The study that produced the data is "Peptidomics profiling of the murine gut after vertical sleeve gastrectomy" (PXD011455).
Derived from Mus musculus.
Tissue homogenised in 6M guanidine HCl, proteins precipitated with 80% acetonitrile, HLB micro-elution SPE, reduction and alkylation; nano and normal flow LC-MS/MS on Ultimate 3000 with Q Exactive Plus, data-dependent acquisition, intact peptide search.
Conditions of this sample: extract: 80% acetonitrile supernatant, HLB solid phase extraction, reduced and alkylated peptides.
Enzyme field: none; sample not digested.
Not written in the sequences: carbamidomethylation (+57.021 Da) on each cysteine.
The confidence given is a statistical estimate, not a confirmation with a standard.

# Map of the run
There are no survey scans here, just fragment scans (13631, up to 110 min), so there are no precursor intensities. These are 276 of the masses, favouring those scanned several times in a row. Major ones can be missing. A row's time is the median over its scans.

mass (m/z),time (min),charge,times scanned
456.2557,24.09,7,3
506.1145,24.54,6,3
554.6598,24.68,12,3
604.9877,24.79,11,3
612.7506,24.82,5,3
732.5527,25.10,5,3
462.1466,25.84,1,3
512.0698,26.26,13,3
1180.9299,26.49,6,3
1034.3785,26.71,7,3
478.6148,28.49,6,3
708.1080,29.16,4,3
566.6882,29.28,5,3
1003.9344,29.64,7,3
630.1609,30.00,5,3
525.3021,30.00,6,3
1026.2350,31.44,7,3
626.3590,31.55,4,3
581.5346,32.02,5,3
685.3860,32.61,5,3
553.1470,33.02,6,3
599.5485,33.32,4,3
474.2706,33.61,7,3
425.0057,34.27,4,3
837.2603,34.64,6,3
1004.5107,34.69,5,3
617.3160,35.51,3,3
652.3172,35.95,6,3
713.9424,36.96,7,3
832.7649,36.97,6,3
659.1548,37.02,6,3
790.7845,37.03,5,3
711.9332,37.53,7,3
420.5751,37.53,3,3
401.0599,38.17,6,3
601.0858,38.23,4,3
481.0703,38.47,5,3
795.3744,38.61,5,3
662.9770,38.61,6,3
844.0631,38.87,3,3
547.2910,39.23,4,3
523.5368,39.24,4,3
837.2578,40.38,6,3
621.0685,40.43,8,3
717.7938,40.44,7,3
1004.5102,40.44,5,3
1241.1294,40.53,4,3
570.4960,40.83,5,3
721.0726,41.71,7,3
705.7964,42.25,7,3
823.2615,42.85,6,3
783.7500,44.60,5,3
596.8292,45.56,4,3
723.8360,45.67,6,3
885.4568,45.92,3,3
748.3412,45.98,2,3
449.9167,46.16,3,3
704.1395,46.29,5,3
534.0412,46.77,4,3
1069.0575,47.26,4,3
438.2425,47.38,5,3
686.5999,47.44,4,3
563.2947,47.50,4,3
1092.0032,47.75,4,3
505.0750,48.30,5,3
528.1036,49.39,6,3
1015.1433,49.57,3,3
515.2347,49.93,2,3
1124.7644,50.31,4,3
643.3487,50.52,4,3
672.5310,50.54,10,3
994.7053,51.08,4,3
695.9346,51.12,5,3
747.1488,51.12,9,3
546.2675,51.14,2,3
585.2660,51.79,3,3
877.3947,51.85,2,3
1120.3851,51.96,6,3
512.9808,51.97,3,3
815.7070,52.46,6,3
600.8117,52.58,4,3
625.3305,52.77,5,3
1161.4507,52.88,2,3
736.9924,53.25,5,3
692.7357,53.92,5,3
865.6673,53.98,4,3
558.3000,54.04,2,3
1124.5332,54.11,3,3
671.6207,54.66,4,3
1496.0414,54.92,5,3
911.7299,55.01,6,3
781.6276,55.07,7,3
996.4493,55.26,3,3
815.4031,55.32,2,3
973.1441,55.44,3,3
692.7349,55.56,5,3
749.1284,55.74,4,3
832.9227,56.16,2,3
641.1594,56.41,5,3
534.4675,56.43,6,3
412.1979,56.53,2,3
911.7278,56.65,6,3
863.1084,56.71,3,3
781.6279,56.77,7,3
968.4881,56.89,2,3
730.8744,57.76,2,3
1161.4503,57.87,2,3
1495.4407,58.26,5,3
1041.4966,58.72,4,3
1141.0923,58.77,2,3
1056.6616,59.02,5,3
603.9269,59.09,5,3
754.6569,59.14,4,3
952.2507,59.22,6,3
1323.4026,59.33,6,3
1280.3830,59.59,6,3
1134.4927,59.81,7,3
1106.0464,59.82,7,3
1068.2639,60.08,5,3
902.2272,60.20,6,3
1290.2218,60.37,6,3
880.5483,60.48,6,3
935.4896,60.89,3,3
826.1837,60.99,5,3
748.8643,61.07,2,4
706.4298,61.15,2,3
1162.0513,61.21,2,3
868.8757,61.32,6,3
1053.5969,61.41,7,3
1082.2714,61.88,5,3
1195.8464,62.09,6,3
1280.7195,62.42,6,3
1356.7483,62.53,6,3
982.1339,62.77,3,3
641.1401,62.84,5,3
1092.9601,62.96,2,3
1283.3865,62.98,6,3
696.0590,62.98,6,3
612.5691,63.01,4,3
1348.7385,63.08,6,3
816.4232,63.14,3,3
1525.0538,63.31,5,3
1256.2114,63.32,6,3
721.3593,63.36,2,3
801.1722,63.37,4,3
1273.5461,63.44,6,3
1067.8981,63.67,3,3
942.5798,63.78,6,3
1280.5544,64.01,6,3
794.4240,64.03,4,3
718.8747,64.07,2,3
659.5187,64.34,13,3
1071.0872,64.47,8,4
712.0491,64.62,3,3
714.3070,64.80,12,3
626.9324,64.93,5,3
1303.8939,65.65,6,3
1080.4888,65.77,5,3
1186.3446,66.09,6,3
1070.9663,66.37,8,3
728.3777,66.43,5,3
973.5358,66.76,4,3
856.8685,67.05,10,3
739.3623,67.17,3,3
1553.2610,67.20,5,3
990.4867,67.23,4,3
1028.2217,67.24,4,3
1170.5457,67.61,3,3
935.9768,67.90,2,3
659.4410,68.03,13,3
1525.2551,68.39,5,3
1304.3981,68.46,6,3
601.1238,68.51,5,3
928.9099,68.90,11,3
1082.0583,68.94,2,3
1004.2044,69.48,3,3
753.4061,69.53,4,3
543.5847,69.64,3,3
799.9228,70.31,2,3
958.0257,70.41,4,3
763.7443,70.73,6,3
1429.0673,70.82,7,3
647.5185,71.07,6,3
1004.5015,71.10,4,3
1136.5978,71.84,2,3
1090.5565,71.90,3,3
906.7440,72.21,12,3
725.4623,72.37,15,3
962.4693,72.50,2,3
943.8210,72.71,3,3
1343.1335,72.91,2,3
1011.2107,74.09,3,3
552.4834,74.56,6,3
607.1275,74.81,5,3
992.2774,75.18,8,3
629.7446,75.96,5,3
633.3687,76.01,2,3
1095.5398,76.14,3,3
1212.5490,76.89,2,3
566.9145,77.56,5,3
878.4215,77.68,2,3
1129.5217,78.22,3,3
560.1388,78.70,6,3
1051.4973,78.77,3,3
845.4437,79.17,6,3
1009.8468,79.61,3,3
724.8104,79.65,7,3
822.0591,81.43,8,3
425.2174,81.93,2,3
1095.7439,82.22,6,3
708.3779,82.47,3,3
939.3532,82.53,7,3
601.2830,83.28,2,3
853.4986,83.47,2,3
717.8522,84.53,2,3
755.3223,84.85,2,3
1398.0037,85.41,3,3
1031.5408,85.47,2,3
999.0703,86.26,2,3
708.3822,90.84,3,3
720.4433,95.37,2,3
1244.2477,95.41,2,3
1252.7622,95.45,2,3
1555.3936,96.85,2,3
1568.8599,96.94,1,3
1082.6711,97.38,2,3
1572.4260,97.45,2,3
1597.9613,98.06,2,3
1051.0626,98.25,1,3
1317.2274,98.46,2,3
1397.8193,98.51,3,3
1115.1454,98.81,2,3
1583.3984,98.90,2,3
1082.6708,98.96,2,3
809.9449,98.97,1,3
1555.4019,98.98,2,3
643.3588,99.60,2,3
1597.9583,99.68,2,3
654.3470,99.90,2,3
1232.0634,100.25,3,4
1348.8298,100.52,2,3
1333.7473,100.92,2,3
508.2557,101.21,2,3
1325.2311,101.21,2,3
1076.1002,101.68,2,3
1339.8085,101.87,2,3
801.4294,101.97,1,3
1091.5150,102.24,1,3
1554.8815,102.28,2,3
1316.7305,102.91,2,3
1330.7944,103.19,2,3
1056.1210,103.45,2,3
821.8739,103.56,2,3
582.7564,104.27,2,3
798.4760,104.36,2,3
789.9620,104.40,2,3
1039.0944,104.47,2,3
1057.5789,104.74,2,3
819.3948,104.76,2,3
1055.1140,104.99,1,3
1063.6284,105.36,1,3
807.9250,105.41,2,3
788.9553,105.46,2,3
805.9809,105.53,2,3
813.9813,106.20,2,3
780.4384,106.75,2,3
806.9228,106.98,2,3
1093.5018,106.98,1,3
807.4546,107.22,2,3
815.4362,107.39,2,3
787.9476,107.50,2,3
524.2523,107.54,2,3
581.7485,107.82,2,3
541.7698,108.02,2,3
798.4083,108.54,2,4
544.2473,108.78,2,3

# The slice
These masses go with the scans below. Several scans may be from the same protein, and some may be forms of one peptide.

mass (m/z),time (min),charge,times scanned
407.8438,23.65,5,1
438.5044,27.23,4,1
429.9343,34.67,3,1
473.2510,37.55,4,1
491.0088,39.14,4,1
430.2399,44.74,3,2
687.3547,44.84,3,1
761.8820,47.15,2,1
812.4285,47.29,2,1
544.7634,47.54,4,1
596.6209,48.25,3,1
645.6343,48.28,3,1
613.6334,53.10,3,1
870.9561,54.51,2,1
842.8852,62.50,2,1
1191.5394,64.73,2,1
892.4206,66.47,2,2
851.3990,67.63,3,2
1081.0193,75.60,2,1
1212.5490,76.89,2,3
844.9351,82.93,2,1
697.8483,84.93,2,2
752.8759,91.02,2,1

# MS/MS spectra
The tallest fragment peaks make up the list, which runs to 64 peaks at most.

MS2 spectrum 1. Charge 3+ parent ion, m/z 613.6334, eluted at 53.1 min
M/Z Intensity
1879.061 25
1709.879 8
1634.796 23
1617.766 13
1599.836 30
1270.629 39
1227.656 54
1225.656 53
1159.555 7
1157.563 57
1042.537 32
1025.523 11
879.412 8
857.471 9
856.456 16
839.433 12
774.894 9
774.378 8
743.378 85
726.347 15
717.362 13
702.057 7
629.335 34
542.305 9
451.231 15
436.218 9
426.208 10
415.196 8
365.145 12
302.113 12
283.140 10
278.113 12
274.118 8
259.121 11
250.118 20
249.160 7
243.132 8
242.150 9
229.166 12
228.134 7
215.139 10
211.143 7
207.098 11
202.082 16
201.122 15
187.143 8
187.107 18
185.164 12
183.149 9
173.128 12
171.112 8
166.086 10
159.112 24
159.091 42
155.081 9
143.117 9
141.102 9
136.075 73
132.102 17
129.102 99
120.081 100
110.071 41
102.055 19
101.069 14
Ion assignments: -
ID: unassigned

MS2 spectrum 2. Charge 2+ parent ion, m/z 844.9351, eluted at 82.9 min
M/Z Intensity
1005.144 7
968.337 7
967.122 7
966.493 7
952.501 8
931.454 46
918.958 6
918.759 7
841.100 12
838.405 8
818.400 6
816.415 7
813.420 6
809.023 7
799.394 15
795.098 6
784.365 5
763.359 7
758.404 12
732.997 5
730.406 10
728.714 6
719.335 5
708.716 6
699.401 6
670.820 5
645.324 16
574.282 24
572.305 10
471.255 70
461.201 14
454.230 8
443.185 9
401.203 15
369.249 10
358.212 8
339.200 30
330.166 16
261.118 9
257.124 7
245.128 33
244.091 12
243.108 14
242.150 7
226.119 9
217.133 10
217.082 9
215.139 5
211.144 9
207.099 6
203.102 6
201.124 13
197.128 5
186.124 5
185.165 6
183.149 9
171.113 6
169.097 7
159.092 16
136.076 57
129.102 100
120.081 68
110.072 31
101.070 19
Ion assignments: 261.118 (y2 +QN), 471.255 (y4 +PL), 572.305 (y5 +T), 931.454 (y8 +PDF), 217.082 (b2 +TD), 330.166 (b3 +I), 401.203 (b4 +A), 645.324 (b6 +PF), 758.404 (b7 +I), 243.108 (y2-H2O), 244.091 (y2-NH3), 454.230 (y4-NH3), 339.200 (int PLQ), 358.212 (int PFI), 461.201 (int PDFT), 101.070 (immonium Q), 120.081 (immonium F)
ID: TDIAPFIPDFTPLQN
P(correct): 0.90
Source protein: Protein LEG1 homolog (Leg1, Q8C6C9)

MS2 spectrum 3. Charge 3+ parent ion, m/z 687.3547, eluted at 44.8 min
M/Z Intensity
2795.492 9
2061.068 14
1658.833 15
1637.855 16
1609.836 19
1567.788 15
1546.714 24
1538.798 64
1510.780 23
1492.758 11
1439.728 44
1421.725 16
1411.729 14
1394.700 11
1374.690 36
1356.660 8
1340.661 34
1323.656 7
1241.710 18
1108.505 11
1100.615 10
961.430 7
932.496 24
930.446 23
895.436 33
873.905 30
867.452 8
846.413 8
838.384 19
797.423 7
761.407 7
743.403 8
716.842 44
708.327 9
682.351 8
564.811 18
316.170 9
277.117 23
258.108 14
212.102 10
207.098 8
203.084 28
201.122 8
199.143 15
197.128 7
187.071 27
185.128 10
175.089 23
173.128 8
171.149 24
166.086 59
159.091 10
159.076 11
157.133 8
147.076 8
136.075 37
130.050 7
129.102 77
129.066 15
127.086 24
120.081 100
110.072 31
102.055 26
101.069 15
Ion assignments: 166.086 (y1 +F), 199.143 (b2 +VV), 895.436 (b9), 1340.661 (b13), 1439.728 (b14 +V), 1538.798 (b15 +V), 1637.855 (b16 +V), 277.117 (y2-H2O), 1421.725 (b14-H2O), 171.149 (a2), 867.452 (a9), 1411.729 (a14), 258.108 (int AGE), 102.055 (immonium E), 110.072 (immonium H), 120.081 (immonium F)
ID: VVTAAHCGVKTTDVVVAGEF
P(correct): 0.90
Source protein: Chymotrypsinogen B (Ctrb1, Q9CR35)

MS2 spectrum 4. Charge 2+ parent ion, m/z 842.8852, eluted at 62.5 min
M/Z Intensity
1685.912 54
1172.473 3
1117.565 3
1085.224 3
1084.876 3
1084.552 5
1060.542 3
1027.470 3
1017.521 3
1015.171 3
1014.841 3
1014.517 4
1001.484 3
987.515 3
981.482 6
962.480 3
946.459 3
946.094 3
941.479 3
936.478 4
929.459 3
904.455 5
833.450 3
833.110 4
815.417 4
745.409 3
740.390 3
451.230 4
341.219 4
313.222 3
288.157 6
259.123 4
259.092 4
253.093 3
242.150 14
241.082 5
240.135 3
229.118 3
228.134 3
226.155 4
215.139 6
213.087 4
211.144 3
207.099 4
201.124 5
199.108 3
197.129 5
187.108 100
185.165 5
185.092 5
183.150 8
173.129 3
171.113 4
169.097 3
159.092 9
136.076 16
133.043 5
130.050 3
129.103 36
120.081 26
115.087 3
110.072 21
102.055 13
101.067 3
Ion assignments: 187.108 (y2 +PA), 288.157 (y3 +T), 242.150 (b3 +AGI), 341.219 (b4 +V), 815.417 (b9), 962.480 (b10 +F), 169.097 (y2-H2O), 313.222 (a4), 120.081 (immonium F), 133.043 (immonium C(cam)), 159.092 (immonium W)
ID: AGIVSWGSGFCSTSTPA
P(correct): 0.90
Source protein: Chymotrypsinogen B (Ctrb1, Q9CR35)

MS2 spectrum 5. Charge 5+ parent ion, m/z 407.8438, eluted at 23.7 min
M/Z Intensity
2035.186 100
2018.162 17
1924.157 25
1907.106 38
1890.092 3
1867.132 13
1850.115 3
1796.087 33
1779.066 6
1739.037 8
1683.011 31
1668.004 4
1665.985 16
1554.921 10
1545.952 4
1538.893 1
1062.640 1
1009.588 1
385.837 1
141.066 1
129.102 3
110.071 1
Ion assignments: 1545.952 (y12), 1683.011 (y13 +H), 1796.087 (y14 +L), 1867.132 (y15 +A), 1924.157 (y16 +G), 129.102 (y1-H2O), 1062.640 (y8-H2O), 1665.985 (y13-NH3), 1779.066 (y14-NH3), 1850.115 (y15-NH3), 141.066 (a2), 2035.186 (prec), 110.071 (immonium H)
ID: (-17.03)-QGALHRVPLRRHQSLRK
P(correct): 0.90
Source protein: Cathepsin E (Ctse, P70269)

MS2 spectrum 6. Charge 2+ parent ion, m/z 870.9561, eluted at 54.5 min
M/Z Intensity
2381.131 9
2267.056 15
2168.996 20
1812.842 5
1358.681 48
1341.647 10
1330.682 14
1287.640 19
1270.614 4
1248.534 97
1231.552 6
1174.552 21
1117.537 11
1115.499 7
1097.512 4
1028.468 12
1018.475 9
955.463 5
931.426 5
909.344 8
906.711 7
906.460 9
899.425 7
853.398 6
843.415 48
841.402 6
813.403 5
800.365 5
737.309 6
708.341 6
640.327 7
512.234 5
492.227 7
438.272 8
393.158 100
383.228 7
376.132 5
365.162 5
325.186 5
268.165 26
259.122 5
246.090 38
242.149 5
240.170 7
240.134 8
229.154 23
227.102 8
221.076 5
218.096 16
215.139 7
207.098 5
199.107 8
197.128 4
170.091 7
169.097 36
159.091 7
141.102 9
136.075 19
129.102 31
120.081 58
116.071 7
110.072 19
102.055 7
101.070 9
Ion assignments: 116.071 (y1 +P), 215.139 (y2 +V), 383.228 (y4 +PA), 1018.475 (b9), 1117.537 (b10 +V), 1174.552 (b11 +G), 1287.640 (b12 +L), 1358.681 (b13 +A), 197.128 (y2-H2O), 268.165 (y3-H2O), 169.097 (b2-H2O), 1270.614 (b12-NH3), 1341.647 (b13-NH3), 1330.682 (a13), 240.134 (int APA), 242.149 (int GLA), 101.070 (immonium Q), 120.081 (immonium F)
ID: SVFDRGNNQVGLAPAVP
P(correct): 0.90
Source protein: Cathepsin E (Ctse, P70269)

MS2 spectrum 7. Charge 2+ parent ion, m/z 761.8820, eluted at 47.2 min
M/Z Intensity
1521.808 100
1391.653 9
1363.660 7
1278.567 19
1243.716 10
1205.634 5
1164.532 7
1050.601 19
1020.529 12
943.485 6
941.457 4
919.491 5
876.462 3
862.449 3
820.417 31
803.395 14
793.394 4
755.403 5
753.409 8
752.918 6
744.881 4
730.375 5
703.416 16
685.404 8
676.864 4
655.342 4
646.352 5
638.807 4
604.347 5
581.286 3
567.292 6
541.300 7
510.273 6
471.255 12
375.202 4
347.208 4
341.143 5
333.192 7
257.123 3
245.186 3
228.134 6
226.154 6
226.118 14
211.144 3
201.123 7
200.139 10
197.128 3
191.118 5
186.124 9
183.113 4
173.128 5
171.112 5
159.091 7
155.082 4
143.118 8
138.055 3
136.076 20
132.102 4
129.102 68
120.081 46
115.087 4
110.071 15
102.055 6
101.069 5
Ion assignments: 132.102 (y1 +L), 245.186 (y2 +L), 730.375 (y6), 347.208 (b3 +FAK), 510.273 (b4 +Y), 567.292 (b5 +G), 793.394 (b7 +PE), 1164.532 (b10 +NEQ), 1278.567 (b11 +N), 1391.653 (b12 +L), 191.118 (a2), 1363.660 (a12), 102.055 (immonium E), 120.081 (immonium F), 136.076 (immonium Y)
ID: FAKYGPENEQNLL
P(correct): 0.99
Source protein: Protein LEG1 homolog (Leg1, Q8C6C9)

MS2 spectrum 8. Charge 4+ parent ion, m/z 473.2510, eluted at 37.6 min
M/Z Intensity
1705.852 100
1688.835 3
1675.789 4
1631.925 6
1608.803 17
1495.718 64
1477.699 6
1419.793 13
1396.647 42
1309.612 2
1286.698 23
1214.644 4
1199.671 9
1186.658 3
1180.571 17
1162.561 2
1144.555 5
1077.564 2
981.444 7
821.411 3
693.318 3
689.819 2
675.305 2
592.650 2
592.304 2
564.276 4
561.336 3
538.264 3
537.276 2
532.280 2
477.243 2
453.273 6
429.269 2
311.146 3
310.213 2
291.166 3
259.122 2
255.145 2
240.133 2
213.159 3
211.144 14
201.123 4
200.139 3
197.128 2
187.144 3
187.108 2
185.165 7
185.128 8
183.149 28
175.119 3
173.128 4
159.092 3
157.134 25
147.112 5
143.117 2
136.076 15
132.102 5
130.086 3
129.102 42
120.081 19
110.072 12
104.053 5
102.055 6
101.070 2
Ion assignments: 147.112 (y1 +K), 291.166 (y3 +GS), 477.243 (y4 +W), 564.276 (y5 +S), 693.318 (y6 +E), 821.411 (y7 +K), 981.444 (y8 +C), 1180.571 (y10 +AK), 1309.612 (y11 +E), 1396.647 (y12 +S), 1495.718 (y13 +V), 1608.803 (y14 +I), 1705.852 (y15 +P), 185.128 (b2 +AL), 129.102 (y1-H2O), 130.086 (y1-NH3), 675.305 (y6-H2O), 1162.561 (y10-H2O), 689.819 (y12-H2O(2+)), 1477.699 (y13-H2O), 1688.835 (y15-NH3), 157.134 (a2), 183.149 (int LP-CO), 185.165 (int IV-CO), 187.108 (int VS), 200.139 (int AK), 211.144 (int LP), 213.159 (int IV), 310.213 (int PIV), 102.055 (immonium E), 159.092 (immonium W)
ID: ALPIVSEAKCKESWGSK
P(correct): 0.99
Source protein: Chymotrypsinogen B (Ctrb1, Q9CR35)

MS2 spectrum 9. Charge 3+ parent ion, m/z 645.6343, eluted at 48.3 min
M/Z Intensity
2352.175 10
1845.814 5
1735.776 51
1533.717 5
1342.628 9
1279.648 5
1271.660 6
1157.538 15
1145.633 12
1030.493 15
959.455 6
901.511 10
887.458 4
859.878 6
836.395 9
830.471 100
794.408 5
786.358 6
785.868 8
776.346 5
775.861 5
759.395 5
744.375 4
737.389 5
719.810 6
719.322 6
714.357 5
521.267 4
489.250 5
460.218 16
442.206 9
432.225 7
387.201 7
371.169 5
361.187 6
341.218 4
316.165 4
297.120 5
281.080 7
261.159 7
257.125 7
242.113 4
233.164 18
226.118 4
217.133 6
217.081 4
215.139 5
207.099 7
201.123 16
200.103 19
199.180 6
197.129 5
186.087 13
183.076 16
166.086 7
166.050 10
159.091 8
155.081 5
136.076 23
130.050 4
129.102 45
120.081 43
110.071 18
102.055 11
Ion assignments: 166.050 (y1 +M(+15.99)), 281.080 (y2 +D), 719.322 (y11(2+)), 775.861 (y12(2+) +L), 1735.776 (y14 +GQ), 200.103 (b2 +AQ), 257.125 (b3 +G), 714.357 (b12(2+)), 217.081 (y2-CH4SO), 859.878 (y14-NH3(2+)), 1845.814 (y15-H2O), 183.076 (b2-NH3), 102.055 (immonium E), 110.071 (immonium H), 120.081 (immonium F), 159.091 (immonium W)
ID: AQGQLSEFWRSHNLDM(+15.99)
P(correct): 0.90
Source protein: Cathepsin E (Ctse, P70269)

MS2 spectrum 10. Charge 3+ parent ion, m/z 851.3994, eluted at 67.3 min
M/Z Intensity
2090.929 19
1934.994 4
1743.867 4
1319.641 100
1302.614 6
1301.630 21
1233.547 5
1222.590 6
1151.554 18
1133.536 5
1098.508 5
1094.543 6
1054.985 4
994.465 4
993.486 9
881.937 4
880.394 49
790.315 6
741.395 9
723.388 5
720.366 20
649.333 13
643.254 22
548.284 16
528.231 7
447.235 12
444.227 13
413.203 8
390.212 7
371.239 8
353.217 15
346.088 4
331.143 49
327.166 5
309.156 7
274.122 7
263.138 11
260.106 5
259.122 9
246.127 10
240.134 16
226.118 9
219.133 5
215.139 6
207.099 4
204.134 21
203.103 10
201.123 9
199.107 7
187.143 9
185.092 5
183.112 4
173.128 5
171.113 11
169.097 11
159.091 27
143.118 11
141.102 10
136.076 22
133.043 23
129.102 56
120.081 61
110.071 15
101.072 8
Ion assignments: 204.134 (y2 +GK), 390.212 (y3 +W), 447.235 (y4 +G), 548.284 (y5 +T), 649.333 (y6 +T), 720.366 (y7 +A), 880.394 (y8 +C), 993.486 (y9 +L), 1151.554 (y11 +GT), 1222.590 (y12 +A), 1319.641 (y13 +P), 1054.985 (y20(2+)), 171.113 (b2 +AV), 331.143 (b3 +C), 444.227 (b4 +L), 741.395 (b7 +PTV), 1233.547 (b11), 129.102 (y1-H2O), 1133.536 (y11-H2O), 1301.630 (y13-H2O), 1302.614 (y13-NH3), 2090.929 (y20-H2O), 723.388 (b7-H2O), 143.118 (a2), 141.102 (int PA-CO), 169.097 (int PA), 173.128 (int TV-CO), 183.112 (int TV-H2O), 185.092 (int TT-H2O), 187.143 (int TL-CO), 199.107 (int PT), 201.123 (int TV), 203.103 (int TT), 215.139 (int TL), 226.118 (int PAG), 246.127 (int CL-CO), 260.106 (int VC), 274.122 (int CL), 327.166 (int PAGT), 346.088 (int DDD), 413.203 (int PTVD), 528.231 (int PTVDD), 643.254 (int PTVDDD), 120.081 (immonium F), 133.043 (immonium C(cam)), 159.091 (immonium W)
ID: AVCLPTVDDDFPAGTLCATTGWGK
P(correct): 0.99
Source protein: Chymotrypsinogen B (Ctrb1, Q9CR35)

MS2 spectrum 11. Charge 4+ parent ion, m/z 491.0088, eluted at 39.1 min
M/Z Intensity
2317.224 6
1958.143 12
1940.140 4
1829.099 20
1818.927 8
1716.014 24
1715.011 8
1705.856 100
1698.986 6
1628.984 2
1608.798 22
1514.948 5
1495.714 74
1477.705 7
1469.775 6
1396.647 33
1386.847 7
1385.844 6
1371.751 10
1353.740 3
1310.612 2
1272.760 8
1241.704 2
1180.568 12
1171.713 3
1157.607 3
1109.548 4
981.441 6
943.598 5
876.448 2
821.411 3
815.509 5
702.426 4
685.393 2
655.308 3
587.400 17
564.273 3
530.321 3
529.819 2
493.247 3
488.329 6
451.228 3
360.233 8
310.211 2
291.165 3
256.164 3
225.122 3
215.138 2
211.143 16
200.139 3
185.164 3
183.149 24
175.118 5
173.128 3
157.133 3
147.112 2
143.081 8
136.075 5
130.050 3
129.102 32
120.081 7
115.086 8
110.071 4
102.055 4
Relative to scan 8, the neutral mass is about 71.03 Da heavier. The peaks in common include that scan's y5, y7, y8, y10, y12, y13, y14 and y15. Moved by the same mass: that scan's b2 to 256.164 (b3 here).
Ion assignments: 147.112 (y1 +K), 291.165 (y3 +GS), 564.273 (y5 +SW), 821.411 (y7 +KE), 981.441 (y8 +C), 1180.568 (y10 +AK), 655.308 (y11(2+) +E), 1396.647 (y12 +S), 1495.714 (y13 +V), 1608.798 (y14 +I), 1705.856 (y15 +P), 1818.927 (y16 +L), 143.081 (b2 +AA), 256.164 (b3 +L), 129.102 (y1-H2O), 1477.705 (y13-H2O), 115.086 (a2), 183.149 (int LP-CO), 200.139 (int AK), 211.143 (int LP), 310.211 (int PIV), 102.055 (immonium E)
ID: AALPIVSEAKCKESWGSK
P(correct): 0.99
Source protein: Chymotrypsinogen B (Ctrb1, Q9CR35)

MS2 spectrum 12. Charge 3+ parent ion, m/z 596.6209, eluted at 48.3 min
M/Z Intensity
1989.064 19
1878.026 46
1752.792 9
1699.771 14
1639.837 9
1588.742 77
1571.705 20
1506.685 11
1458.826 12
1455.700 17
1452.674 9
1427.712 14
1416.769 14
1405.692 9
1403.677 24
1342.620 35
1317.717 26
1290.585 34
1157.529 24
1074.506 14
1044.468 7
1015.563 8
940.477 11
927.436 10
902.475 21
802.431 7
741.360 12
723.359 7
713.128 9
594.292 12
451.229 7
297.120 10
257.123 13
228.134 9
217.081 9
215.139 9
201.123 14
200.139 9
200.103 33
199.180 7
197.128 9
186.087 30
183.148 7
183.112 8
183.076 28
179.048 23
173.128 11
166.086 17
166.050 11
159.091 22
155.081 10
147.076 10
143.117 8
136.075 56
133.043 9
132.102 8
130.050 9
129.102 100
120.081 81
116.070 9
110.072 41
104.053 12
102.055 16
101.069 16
Relative to scan 9, this peptide measures about 147.04 Da lighter. Recurring here: that scan's b2 and b3. Moved by the same mass: scan 9's y14 to 1588.742 (y13 here).
Ion assignments: 741.360 (y6), 927.436 (y7 +W), 1074.506 (y8 +F), 1290.585 (y10 +SE), 1403.677 (y11 +L), 1588.742 (y13 +GQ), 200.103 (b2 +AQ), 257.123 (b3 +G), 1571.705 (y13-NH3), 1699.771 (y14-NH3), 183.076 (b2-NH3), 101.069 (immonium Q), 102.055 (immonium E), 110.072 (immonium H), 120.081 (immonium F), 159.091 (immonium W)
ID: AQGQLSEFWRSHNLD
P(correct): 0.99
Source protein: Cathepsin E (Ctse, P70269)

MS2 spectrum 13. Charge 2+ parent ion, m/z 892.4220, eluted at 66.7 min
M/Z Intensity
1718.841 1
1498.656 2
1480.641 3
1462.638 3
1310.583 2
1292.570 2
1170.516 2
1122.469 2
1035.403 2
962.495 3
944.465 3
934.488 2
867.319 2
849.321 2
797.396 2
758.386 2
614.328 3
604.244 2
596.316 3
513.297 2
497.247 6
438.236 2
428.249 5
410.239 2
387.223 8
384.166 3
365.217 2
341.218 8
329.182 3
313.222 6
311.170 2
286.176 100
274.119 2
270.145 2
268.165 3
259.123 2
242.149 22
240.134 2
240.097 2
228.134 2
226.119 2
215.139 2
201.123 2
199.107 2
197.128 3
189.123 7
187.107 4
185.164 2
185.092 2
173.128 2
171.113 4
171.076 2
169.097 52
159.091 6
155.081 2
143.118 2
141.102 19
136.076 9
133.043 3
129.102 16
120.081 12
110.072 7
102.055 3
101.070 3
Relative to scan 4, the neutral mass is about 99.07 Da heavier. The peaks in common include scan 4's b3 and b4. Moved by the same mass: scan 4's y2 to 286.176 (y3 here), y3 to 387.223 (y4 here).
Ion assignments: 189.123 (y2 +AV), 286.176 (y3 +P), 387.223 (y4 +T), 1170.516 (y12), 242.149 (b3 +AGI), 341.218 (b4 +V), 428.249 (b5 +S), 614.328 (b6 +W), 758.386 (b8 +GS), 1310.583 (b13), 1498.656 (b15 +ST), 171.113 (y2-H2O), 268.165 (y3-H2O), 410.239 (b5-H2O), 596.316 (b6-H2O), 797.396 (b9-H2O), 944.465 (b10-H2O), 1292.570 (b13-H2O), 1480.641 (b15-H2O), 101.070 (a2), 313.222 (a4), 141.102 (int PA-CO), 169.097 (int PA), 187.107 (int VS), 199.107 (int TP), 270.145 (int TPA), 274.119 (int SW), 120.081 (immonium F), 133.043 (immonium C(cam)), 159.091 (immonium W)
ID: AGIVSWGSGFCSTSTPAV
P(correct): 0.99
Source protein: Chymotrypsinogen B (Ctrb1, Q9CR35)

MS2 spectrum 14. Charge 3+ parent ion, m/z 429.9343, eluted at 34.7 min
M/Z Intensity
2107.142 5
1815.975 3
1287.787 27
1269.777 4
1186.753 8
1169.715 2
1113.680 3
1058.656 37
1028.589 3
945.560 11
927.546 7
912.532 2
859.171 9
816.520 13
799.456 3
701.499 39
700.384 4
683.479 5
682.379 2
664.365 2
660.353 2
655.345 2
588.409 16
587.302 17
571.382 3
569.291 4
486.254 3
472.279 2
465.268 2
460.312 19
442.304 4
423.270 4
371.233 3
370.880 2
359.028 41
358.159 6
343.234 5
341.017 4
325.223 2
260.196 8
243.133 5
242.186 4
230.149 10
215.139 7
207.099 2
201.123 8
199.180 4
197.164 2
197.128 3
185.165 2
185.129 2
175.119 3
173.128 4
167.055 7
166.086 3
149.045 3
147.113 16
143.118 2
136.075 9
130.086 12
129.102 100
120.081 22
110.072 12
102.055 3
Ion assignments: 460.312 (y4), 588.409 (y5 +K), 701.499 (y6 +L), 816.520 (y7 +D), 945.560 (y8 +E), 1058.656 (y9 +I), 230.149 (b2 +KT), 343.234 (b3 +I), 472.279 (b4 +E), 587.302 (b5 +D), 700.384 (b6 +L), 442.304 (y4-H2O), 571.382 (y5-NH3), 683.479 (y6-H2O), 927.546 (y8-H2O), 325.223 (b3-H2O), 569.291 (b5-H2O), 682.379 (b6-H2O), 1287.787 (prec), 358.159 (int IED), 486.254 (int EDLK), 102.055 (immonium E)
ID: KTIEDLKSKIL
P(correct): 0.45
Close rivals: KTIEDLKSKII 0.45; KTIEDLKSIKL 0.05
Source protein: Keratin, type I cytoskeletal 14 (Krt14, Q61781) (or a close relative), a common contaminant

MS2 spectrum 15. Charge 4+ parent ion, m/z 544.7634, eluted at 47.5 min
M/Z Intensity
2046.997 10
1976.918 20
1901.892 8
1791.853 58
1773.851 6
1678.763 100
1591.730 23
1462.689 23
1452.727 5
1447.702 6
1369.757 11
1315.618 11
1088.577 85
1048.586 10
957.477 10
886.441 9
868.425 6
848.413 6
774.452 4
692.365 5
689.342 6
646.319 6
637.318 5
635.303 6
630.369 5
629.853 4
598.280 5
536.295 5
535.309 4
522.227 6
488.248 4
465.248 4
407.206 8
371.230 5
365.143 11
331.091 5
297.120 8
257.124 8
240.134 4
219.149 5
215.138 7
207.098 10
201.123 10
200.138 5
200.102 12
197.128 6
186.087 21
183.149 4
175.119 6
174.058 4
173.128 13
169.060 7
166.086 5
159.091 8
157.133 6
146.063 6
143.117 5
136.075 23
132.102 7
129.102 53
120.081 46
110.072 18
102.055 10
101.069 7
Compared with scan 12, the neutral mass is about 388.18 Da heavier. The peaks in common include scan 12's b2 and b3. Moved by the same mass: scan 12's y7 to 1315.618 (y10 here), y8 to 1462.689 (y11 here), y10 to 1678.763 (y13 here), y11 to 1791.853 (y14 here), y13 to 1976.918 (y16 here).
Ion assignments: 175.119 (y1 +R), 407.206 (y3 +MT), 522.227 (y4 +D), 635.303 (y5 +L), 1315.618 (y10), 1462.689 (y11 +F), 1591.730 (y12 +E), 1678.763 (y13 +S), 1791.853 (y14 +L), 1976.918 (y16 +GQ), 200.102 (b2 +AQ), 257.124 (b3 +G), 1773.851 (y14-H2O), 1901.892 (y15-H2O), 173.128 (int LS-CO), 186.087 (int QG), 201.123 (int LS), 101.069 (immonium Q), 102.055 (immonium E), 110.072 (immonium H), 120.081 (immonium F), 159.091 (immonium W)
ID: AQGQLSEFWRSHNLDMTR
P(correct): 0.99
Source protein: Cathepsin E (Ctse, P70269)

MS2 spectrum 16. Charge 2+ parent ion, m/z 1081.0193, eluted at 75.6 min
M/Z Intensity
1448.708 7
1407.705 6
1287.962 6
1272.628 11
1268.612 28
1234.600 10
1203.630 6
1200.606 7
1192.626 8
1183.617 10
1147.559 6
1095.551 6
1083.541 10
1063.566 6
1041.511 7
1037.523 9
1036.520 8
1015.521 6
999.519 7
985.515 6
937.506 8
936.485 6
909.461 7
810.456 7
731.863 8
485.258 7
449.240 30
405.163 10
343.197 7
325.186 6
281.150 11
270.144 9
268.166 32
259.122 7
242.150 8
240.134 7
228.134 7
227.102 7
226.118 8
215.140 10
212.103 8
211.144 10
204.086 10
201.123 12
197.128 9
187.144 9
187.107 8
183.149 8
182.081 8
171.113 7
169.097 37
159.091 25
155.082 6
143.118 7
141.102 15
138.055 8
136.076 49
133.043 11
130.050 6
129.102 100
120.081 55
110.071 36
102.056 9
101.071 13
Ion assignments: 182.081 (y1 +Y), 281.150 (y2 +V), 449.240 (y4 +PA), 215.140 (b2 +TL), 343.197 (b4 +AG), 197.128 (b2-H2O), 268.166 (b3-H2O), 325.186 (b4-H2O), 810.456 (b8-H2O), 187.144 (a2), 242.150 (int LAG), 270.144 (int TPA), 120.081 (immonium F), 133.043 (immonium C(cam)), 136.076 (immonium Y), 159.091 (immonium W)
ID: TLAGIVSWGSGFCSTSTPAVY
P(correct): 0.90
Source protein: Chymotrypsinogen B (Ctrb1, Q9CR35)

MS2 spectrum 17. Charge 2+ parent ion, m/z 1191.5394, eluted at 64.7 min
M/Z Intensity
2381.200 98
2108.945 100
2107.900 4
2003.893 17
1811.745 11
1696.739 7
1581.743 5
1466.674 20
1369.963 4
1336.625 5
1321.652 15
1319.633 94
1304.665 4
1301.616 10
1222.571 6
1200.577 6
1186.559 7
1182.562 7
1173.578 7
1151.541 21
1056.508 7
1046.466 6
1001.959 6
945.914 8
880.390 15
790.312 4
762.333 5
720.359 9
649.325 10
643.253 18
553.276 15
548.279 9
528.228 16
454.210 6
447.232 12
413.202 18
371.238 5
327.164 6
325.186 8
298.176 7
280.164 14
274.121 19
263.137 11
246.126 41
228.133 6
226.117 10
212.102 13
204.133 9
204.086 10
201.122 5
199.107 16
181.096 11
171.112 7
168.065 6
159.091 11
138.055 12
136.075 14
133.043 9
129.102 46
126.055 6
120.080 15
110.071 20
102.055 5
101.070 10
Relative to scan 10, this peptide measures about 170.11 Da lighter. Recurring here: scan 10's y4, y5, y6, y7, y8, y11, y12 and y13. Shifted by that mass: scan 10's b4 to 274.121 (b2 here).
Ion assignments: 204.133 (y2 +GK), 447.232 (y4 +GW), 548.279 (y5 +T), 649.325 (y6 +T), 720.359 (y7 +A), 880.390 (y8 +C), 1151.541 (y11 +GTL), 1222.571 (y12 +A), 1319.633 (y13 +P), 1696.739 (y16 +DDF), 2108.945 (y20), 274.121 (b2 +CL), 129.102 (y1-H2O), 1301.616 (y13-H2O), 1046.466 (y20-NH3(2+)), 454.210 (b4-H2O), 553.276 (b5-H2O), 133.043 (a1), 246.126 (a2), 171.112 (int PT-CO), 181.096 (int PT-H2O), 199.107 (int PT), 201.122 (int TV), 226.117 (int PAG), 280.164 (int PTV-H2O), 298.176 (int PTV), 327.164 (int PAGT), 413.202 (int PTVD), 528.228 (int PTVDD), 643.253 (int PTVDDD), 120.080 (immonium F), 159.091 (immonium W)
ID: CLPTVDDDFPAGTLCATTGWGK
P(correct): 0.99
Source protein: Chymotrypsinogen B (Ctrb1, Q9CR35)

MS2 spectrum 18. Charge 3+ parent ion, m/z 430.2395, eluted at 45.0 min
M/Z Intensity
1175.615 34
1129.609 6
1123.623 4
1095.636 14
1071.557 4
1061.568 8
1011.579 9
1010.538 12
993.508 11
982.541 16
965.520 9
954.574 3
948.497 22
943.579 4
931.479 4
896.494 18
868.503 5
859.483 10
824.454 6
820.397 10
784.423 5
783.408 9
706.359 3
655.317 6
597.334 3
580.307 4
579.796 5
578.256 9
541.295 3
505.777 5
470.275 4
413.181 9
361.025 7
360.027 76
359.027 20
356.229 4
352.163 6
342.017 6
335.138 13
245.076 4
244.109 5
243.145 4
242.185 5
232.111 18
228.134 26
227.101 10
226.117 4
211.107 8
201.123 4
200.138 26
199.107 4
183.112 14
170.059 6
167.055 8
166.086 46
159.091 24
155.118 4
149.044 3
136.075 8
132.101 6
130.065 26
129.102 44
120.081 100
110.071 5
Ion assignments: 166.086 (y1 +F), 352.163 (y2 +W), 578.256 (y4 +PE), 706.359 (y5 +K), 820.397 (y6 +N), 948.497 (y7 +K), 1061.568 (y8 +L), 1175.615 (y9 +N), 228.134 (b2 +IN), 356.229 (b6(2+)), 1123.623 (b9 +PEW), 579.796 (y9-NH3(2+)), 211.107 (b2-NH3), 200.138 (a2), 199.107 (int PE-CO), 227.101 (int PE), 242.185 (int LK), 243.145 (int KN), 413.181 (int PEW), 120.081 (immonium F), 159.091 (immonium W)
ID: INLKNKPEWF
P(correct): 0.99
Source protein: Glutathione S-transferase omega-1 (Gsto1, O09131)

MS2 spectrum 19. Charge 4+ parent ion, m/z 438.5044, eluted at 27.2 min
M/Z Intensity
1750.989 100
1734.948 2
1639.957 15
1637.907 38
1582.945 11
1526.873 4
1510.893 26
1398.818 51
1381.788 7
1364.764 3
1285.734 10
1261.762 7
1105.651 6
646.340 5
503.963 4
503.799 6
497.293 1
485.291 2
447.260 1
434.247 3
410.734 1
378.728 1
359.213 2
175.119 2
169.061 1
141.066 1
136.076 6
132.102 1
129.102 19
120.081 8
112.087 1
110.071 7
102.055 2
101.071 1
Against scan 5, the neutral mass is about 284.19 Da lighter. Moved by the same mass: scan 5's y12 to 1261.762 (y10 here), y13 to 1398.818 (y11 here), y15 to 1582.945 (y13 here), y16 to 1639.957 (y14 here).
Ion assignments: 132.102 (y1 +L), 503.799 (y8(2+)), 1105.651 (y9 +V), 1261.762 (y10 +R), 1398.818 (y11 +H), 1582.945 (y13 +AL), 1639.957 (y14 +G), 169.061 (b2 +(-17.03)-QG), 646.340 (b6), 1381.788 (y11-NH3), 141.066 (a2), 434.247 (prec-NH3(4+)), 1750.989 (prec), 101.071 (immonium Q), 110.071 (immonium H), 112.087 (immonium R-NH3)
ID: (-17.03)-QGALHRVPLRRHQSL
P(correct): 0.99
Source protein: Cathepsin E (Ctse, P70269)

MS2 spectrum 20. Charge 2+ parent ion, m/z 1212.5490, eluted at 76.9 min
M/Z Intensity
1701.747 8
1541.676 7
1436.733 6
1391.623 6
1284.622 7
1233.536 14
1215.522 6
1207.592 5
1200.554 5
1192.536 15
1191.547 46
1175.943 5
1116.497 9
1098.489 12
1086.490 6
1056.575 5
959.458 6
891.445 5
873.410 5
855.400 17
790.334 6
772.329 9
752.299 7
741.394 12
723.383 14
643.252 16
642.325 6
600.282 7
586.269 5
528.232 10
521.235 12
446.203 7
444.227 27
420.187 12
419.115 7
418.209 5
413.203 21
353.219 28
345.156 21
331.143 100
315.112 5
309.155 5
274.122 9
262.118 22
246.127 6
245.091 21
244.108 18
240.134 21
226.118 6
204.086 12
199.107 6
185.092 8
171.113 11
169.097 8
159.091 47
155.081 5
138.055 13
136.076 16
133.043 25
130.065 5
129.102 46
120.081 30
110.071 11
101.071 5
Compared with scan 10, this peptide measures about 128.09 Da lighter. The peaks in common include scan 10's b2, b3, b4, b7 and b11. Shifted by that mass: scan 10's y3 to 262.118 (y2 here), y5 to 420.187 (y4 here), y6 to 521.235 (y5 here), y8 to 752.299 (y7 here), y13 to 1191.547 (y12 here).
Ion assignments: 262.118 (y2 +WG), 420.187 (y4 +TG), 521.235 (y5 +T), 752.299 (y7 +CA), 1191.547 (y12), 171.113 (b2 +AV), 331.143 (b3 +C), 444.227 (b4 +L), 642.325 (b6 +PT), 741.394 (b7 +V), 1233.536 (b11), 244.108 (y2-H2O), 723.383 (b7-H2O), 1215.522 (b11-H2O), 1541.676 (b15-H2O), 169.097 (int PA), 199.107 (int PT), 226.118 (int PAG), 246.127 (int CL-CO), 274.122 (int CL), 345.156 (int LCA), 413.203 (int PTVD), 446.203 (int TLCA), 528.232 (int PTVDD), 600.282 (int PAGTLC), 643.252 (int PTVDDD), 120.081 (immonium F), 133.043 (immonium C(cam)), 159.091 (immonium W)
ID: AVCLPTVDDDFPAGTLCATTGWG
P(correct): 0.99
Source protein: Chymotrypsinogen B (Ctrb1, Q9CR35)

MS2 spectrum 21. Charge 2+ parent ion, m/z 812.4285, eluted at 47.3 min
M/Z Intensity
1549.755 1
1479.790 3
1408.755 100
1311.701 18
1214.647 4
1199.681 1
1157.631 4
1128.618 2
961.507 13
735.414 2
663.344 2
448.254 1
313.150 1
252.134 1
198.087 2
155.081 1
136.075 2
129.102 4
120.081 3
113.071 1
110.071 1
Ion assignments: 735.414 (y6), 961.507 (y8 +PE), 1157.631 (y10 +PV), 1214.647 (y11 +G), 1311.701 (y12 +P), 1408.755 (y13 +P), 1479.790 (y14 +A), 313.150 (b4), 663.344 (b8), 198.087 (b3-H2O), 155.081 (int PG), 252.134 (int PPG), 448.254 (int PPGPV), 136.075 (immonium Y)
ID: GSAPPGPVPEGQIRVY
P(correct): 0.90
Source protein: Glutathione S-transferase omega-1 (Gsto1, O09131)

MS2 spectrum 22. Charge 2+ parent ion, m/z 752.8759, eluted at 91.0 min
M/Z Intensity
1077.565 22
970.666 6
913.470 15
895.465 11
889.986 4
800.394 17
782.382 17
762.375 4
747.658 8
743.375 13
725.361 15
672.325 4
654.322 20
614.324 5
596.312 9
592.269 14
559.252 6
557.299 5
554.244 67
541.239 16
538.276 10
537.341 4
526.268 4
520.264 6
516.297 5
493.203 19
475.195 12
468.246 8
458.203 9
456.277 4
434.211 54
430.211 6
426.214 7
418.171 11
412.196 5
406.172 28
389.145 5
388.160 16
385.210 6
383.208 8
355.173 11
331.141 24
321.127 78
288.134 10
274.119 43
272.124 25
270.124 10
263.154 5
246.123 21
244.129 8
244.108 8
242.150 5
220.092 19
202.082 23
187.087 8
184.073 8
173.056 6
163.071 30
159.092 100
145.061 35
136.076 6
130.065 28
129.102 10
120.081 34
Ion assignments: 163.071 (y2 +SG), 220.092 (y3 +G), 406.172 (y4 +W), 493.203 (y5 +S), 592.269 (y6 +V), 762.375 (y8 +GI), 173.056 (b2 +DG), 272.124 (b3 +V), 458.203 (b4 +W), 559.252 (b5 +T), 672.325 (b6 +L), 743.375 (b7 +A), 800.394 (b8 +G), 913.470 (b9 +I), 202.082 (y3-H2O), 388.160 (y4-H2O), 475.195 (y5-H2O), 541.239 (b5-H2O), 654.322 (b6-H2O), 725.361 (b7-H2O), 782.382 (b8-H2O), 895.465 (b9-H2O), 145.061 (a2), 244.129 (a3), 430.211 (a4), 242.150 (int LAG), 244.108 (int WG), 246.123 (int SW-CO), 270.124 (int WT-H2O), 274.119 (int SW), 288.134 (int WT), 331.141 (int SWG), 418.171 (int SWGS), 159.092 (immonium W)
ID: DGVWTLAGIVSWGSG
P(correct): 0.99
Source protein: Chymotrypsinogen B (Ctrb1, Q9CR35)

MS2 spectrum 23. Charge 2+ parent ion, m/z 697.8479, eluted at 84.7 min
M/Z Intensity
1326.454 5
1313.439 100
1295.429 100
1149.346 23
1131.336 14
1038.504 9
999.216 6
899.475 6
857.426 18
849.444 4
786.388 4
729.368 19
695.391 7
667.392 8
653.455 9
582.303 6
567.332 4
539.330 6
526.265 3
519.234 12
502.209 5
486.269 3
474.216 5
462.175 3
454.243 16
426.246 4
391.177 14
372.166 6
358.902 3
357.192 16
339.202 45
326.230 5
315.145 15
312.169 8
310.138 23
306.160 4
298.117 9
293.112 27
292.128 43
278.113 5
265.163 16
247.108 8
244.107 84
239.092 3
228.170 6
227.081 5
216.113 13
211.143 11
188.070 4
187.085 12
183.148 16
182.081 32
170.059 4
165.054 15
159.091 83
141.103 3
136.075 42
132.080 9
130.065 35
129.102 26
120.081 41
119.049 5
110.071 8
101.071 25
Ion assignments: 182.081 (y1 +Y), 310.138 (y2 +Q), 1038.504 (y8), 244.107 (b2 +WG), 357.192 (b3 +L), 454.243 (b4 +P), 567.332 (b5 +L), 695.391 (b6 +Q), 899.475 (b8 +FG), 292.128 (y2-H2O), 293.112 (y2-NH3), 216.113 (a2), 426.246 (a4), 539.330 (a5), 667.392 (a6), 339.202 (int PLQ), 372.166 (int GWQ), 391.177 (int FGW), 486.269 (int PLQF), 519.234 (int QFGW), 729.368 (int PLQFGW), 101.071 (immonium Q), 120.081 (immonium F), 136.075 (immonium Y), 159.091 (immonium W)
ID: WGLPLQFGWQY
P(correct): 0.99
Source protein: Protein LEG1 homolog (Leg1, Q8C6C9)

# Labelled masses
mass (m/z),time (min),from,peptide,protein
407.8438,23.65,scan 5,(-17.03)-QGALHRVPLRRHQSLRK,Ctse
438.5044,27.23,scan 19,(-17.03)-QGALHRVPLRRHQSL,Ctse
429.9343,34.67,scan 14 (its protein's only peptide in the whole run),KTIEDLKSKIL (I or L uncertain),"Krt14 (or a close relative), a contaminant (rests on one peptide)"
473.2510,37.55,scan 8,ALPIVSEAKCKESWGSK,Ctrb1
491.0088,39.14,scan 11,AALPIVSEAKCKESWGSK,Ctrb1
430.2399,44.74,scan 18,INLKNKPEWF,Gsto1
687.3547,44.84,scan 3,VVTAAHCGVKTTDVVVAGEF,Ctrb1
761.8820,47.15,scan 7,FAKYGPENEQNLL,Leg1
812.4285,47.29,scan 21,GSAPPGPVPEGQIRVY,Gsto1
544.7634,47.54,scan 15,AQGQLSEFWRSHNLDMTR,Ctse
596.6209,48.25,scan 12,AQGQLSEFWRSHNLD,Ctse
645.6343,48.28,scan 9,AQGQLSEFWRSHNLDM(+15.99),Ctse
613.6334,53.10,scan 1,unassigned,-
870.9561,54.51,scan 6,SVFDRGNNQVGLAPAVP,Ctse
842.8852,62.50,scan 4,AGIVSWGSGFCSTSTPA,Ctrb1
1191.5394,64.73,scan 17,CLPTVDDDFPAGTLCATTGWGK,Ctrb1
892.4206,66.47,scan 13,AGIVSWGSGFCSTSTPAV,Ctrb1
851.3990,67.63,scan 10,AVCLPTVDDDFPAGTLCATTGWGK,Ctrb1
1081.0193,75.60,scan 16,TLAGIVSWGSGFCSTSTPAVY,Ctrb1
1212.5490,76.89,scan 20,AVCLPTVDDDFPAGTLCATTGWG,Ctrb1
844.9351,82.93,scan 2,TDIAPFIPDFTPLQN,Leg1
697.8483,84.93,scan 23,WGLPLQFGWQY,Leg1
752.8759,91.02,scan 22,DGVWTLAGIVSWGSG,Ctrb1

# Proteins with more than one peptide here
- Scans 2, 7 and 23: 3 peptides of Protein LEG1 homolog (Leg1, Q8C6C9). These scans cover residues 75-98 and 274-288 of its 337 residues.
- Scans 3, 4, 8, 10, 11, 13, 16, 17, 20 and 22: 10 peptides of Chymotrypsinogen B (Ctrb1, Q9CR35). These scans cover residues 70-89, 138-161, 176-193 and 222-246 of its 263 residues.
- Scans 5, 6, 9, 12, 15 and 19: 6 peptides of Cathepsin E (Ctse, P70269). These scans cover residues 19-35, 39-56 and 381-397 of its 397 residues.
- Scans 18 and 21: 2 peptides of Glutathione S-transferase omega-1 (Gsto1, O09131). These scans cover residues 12-27 and 54-63 of its 240 residues.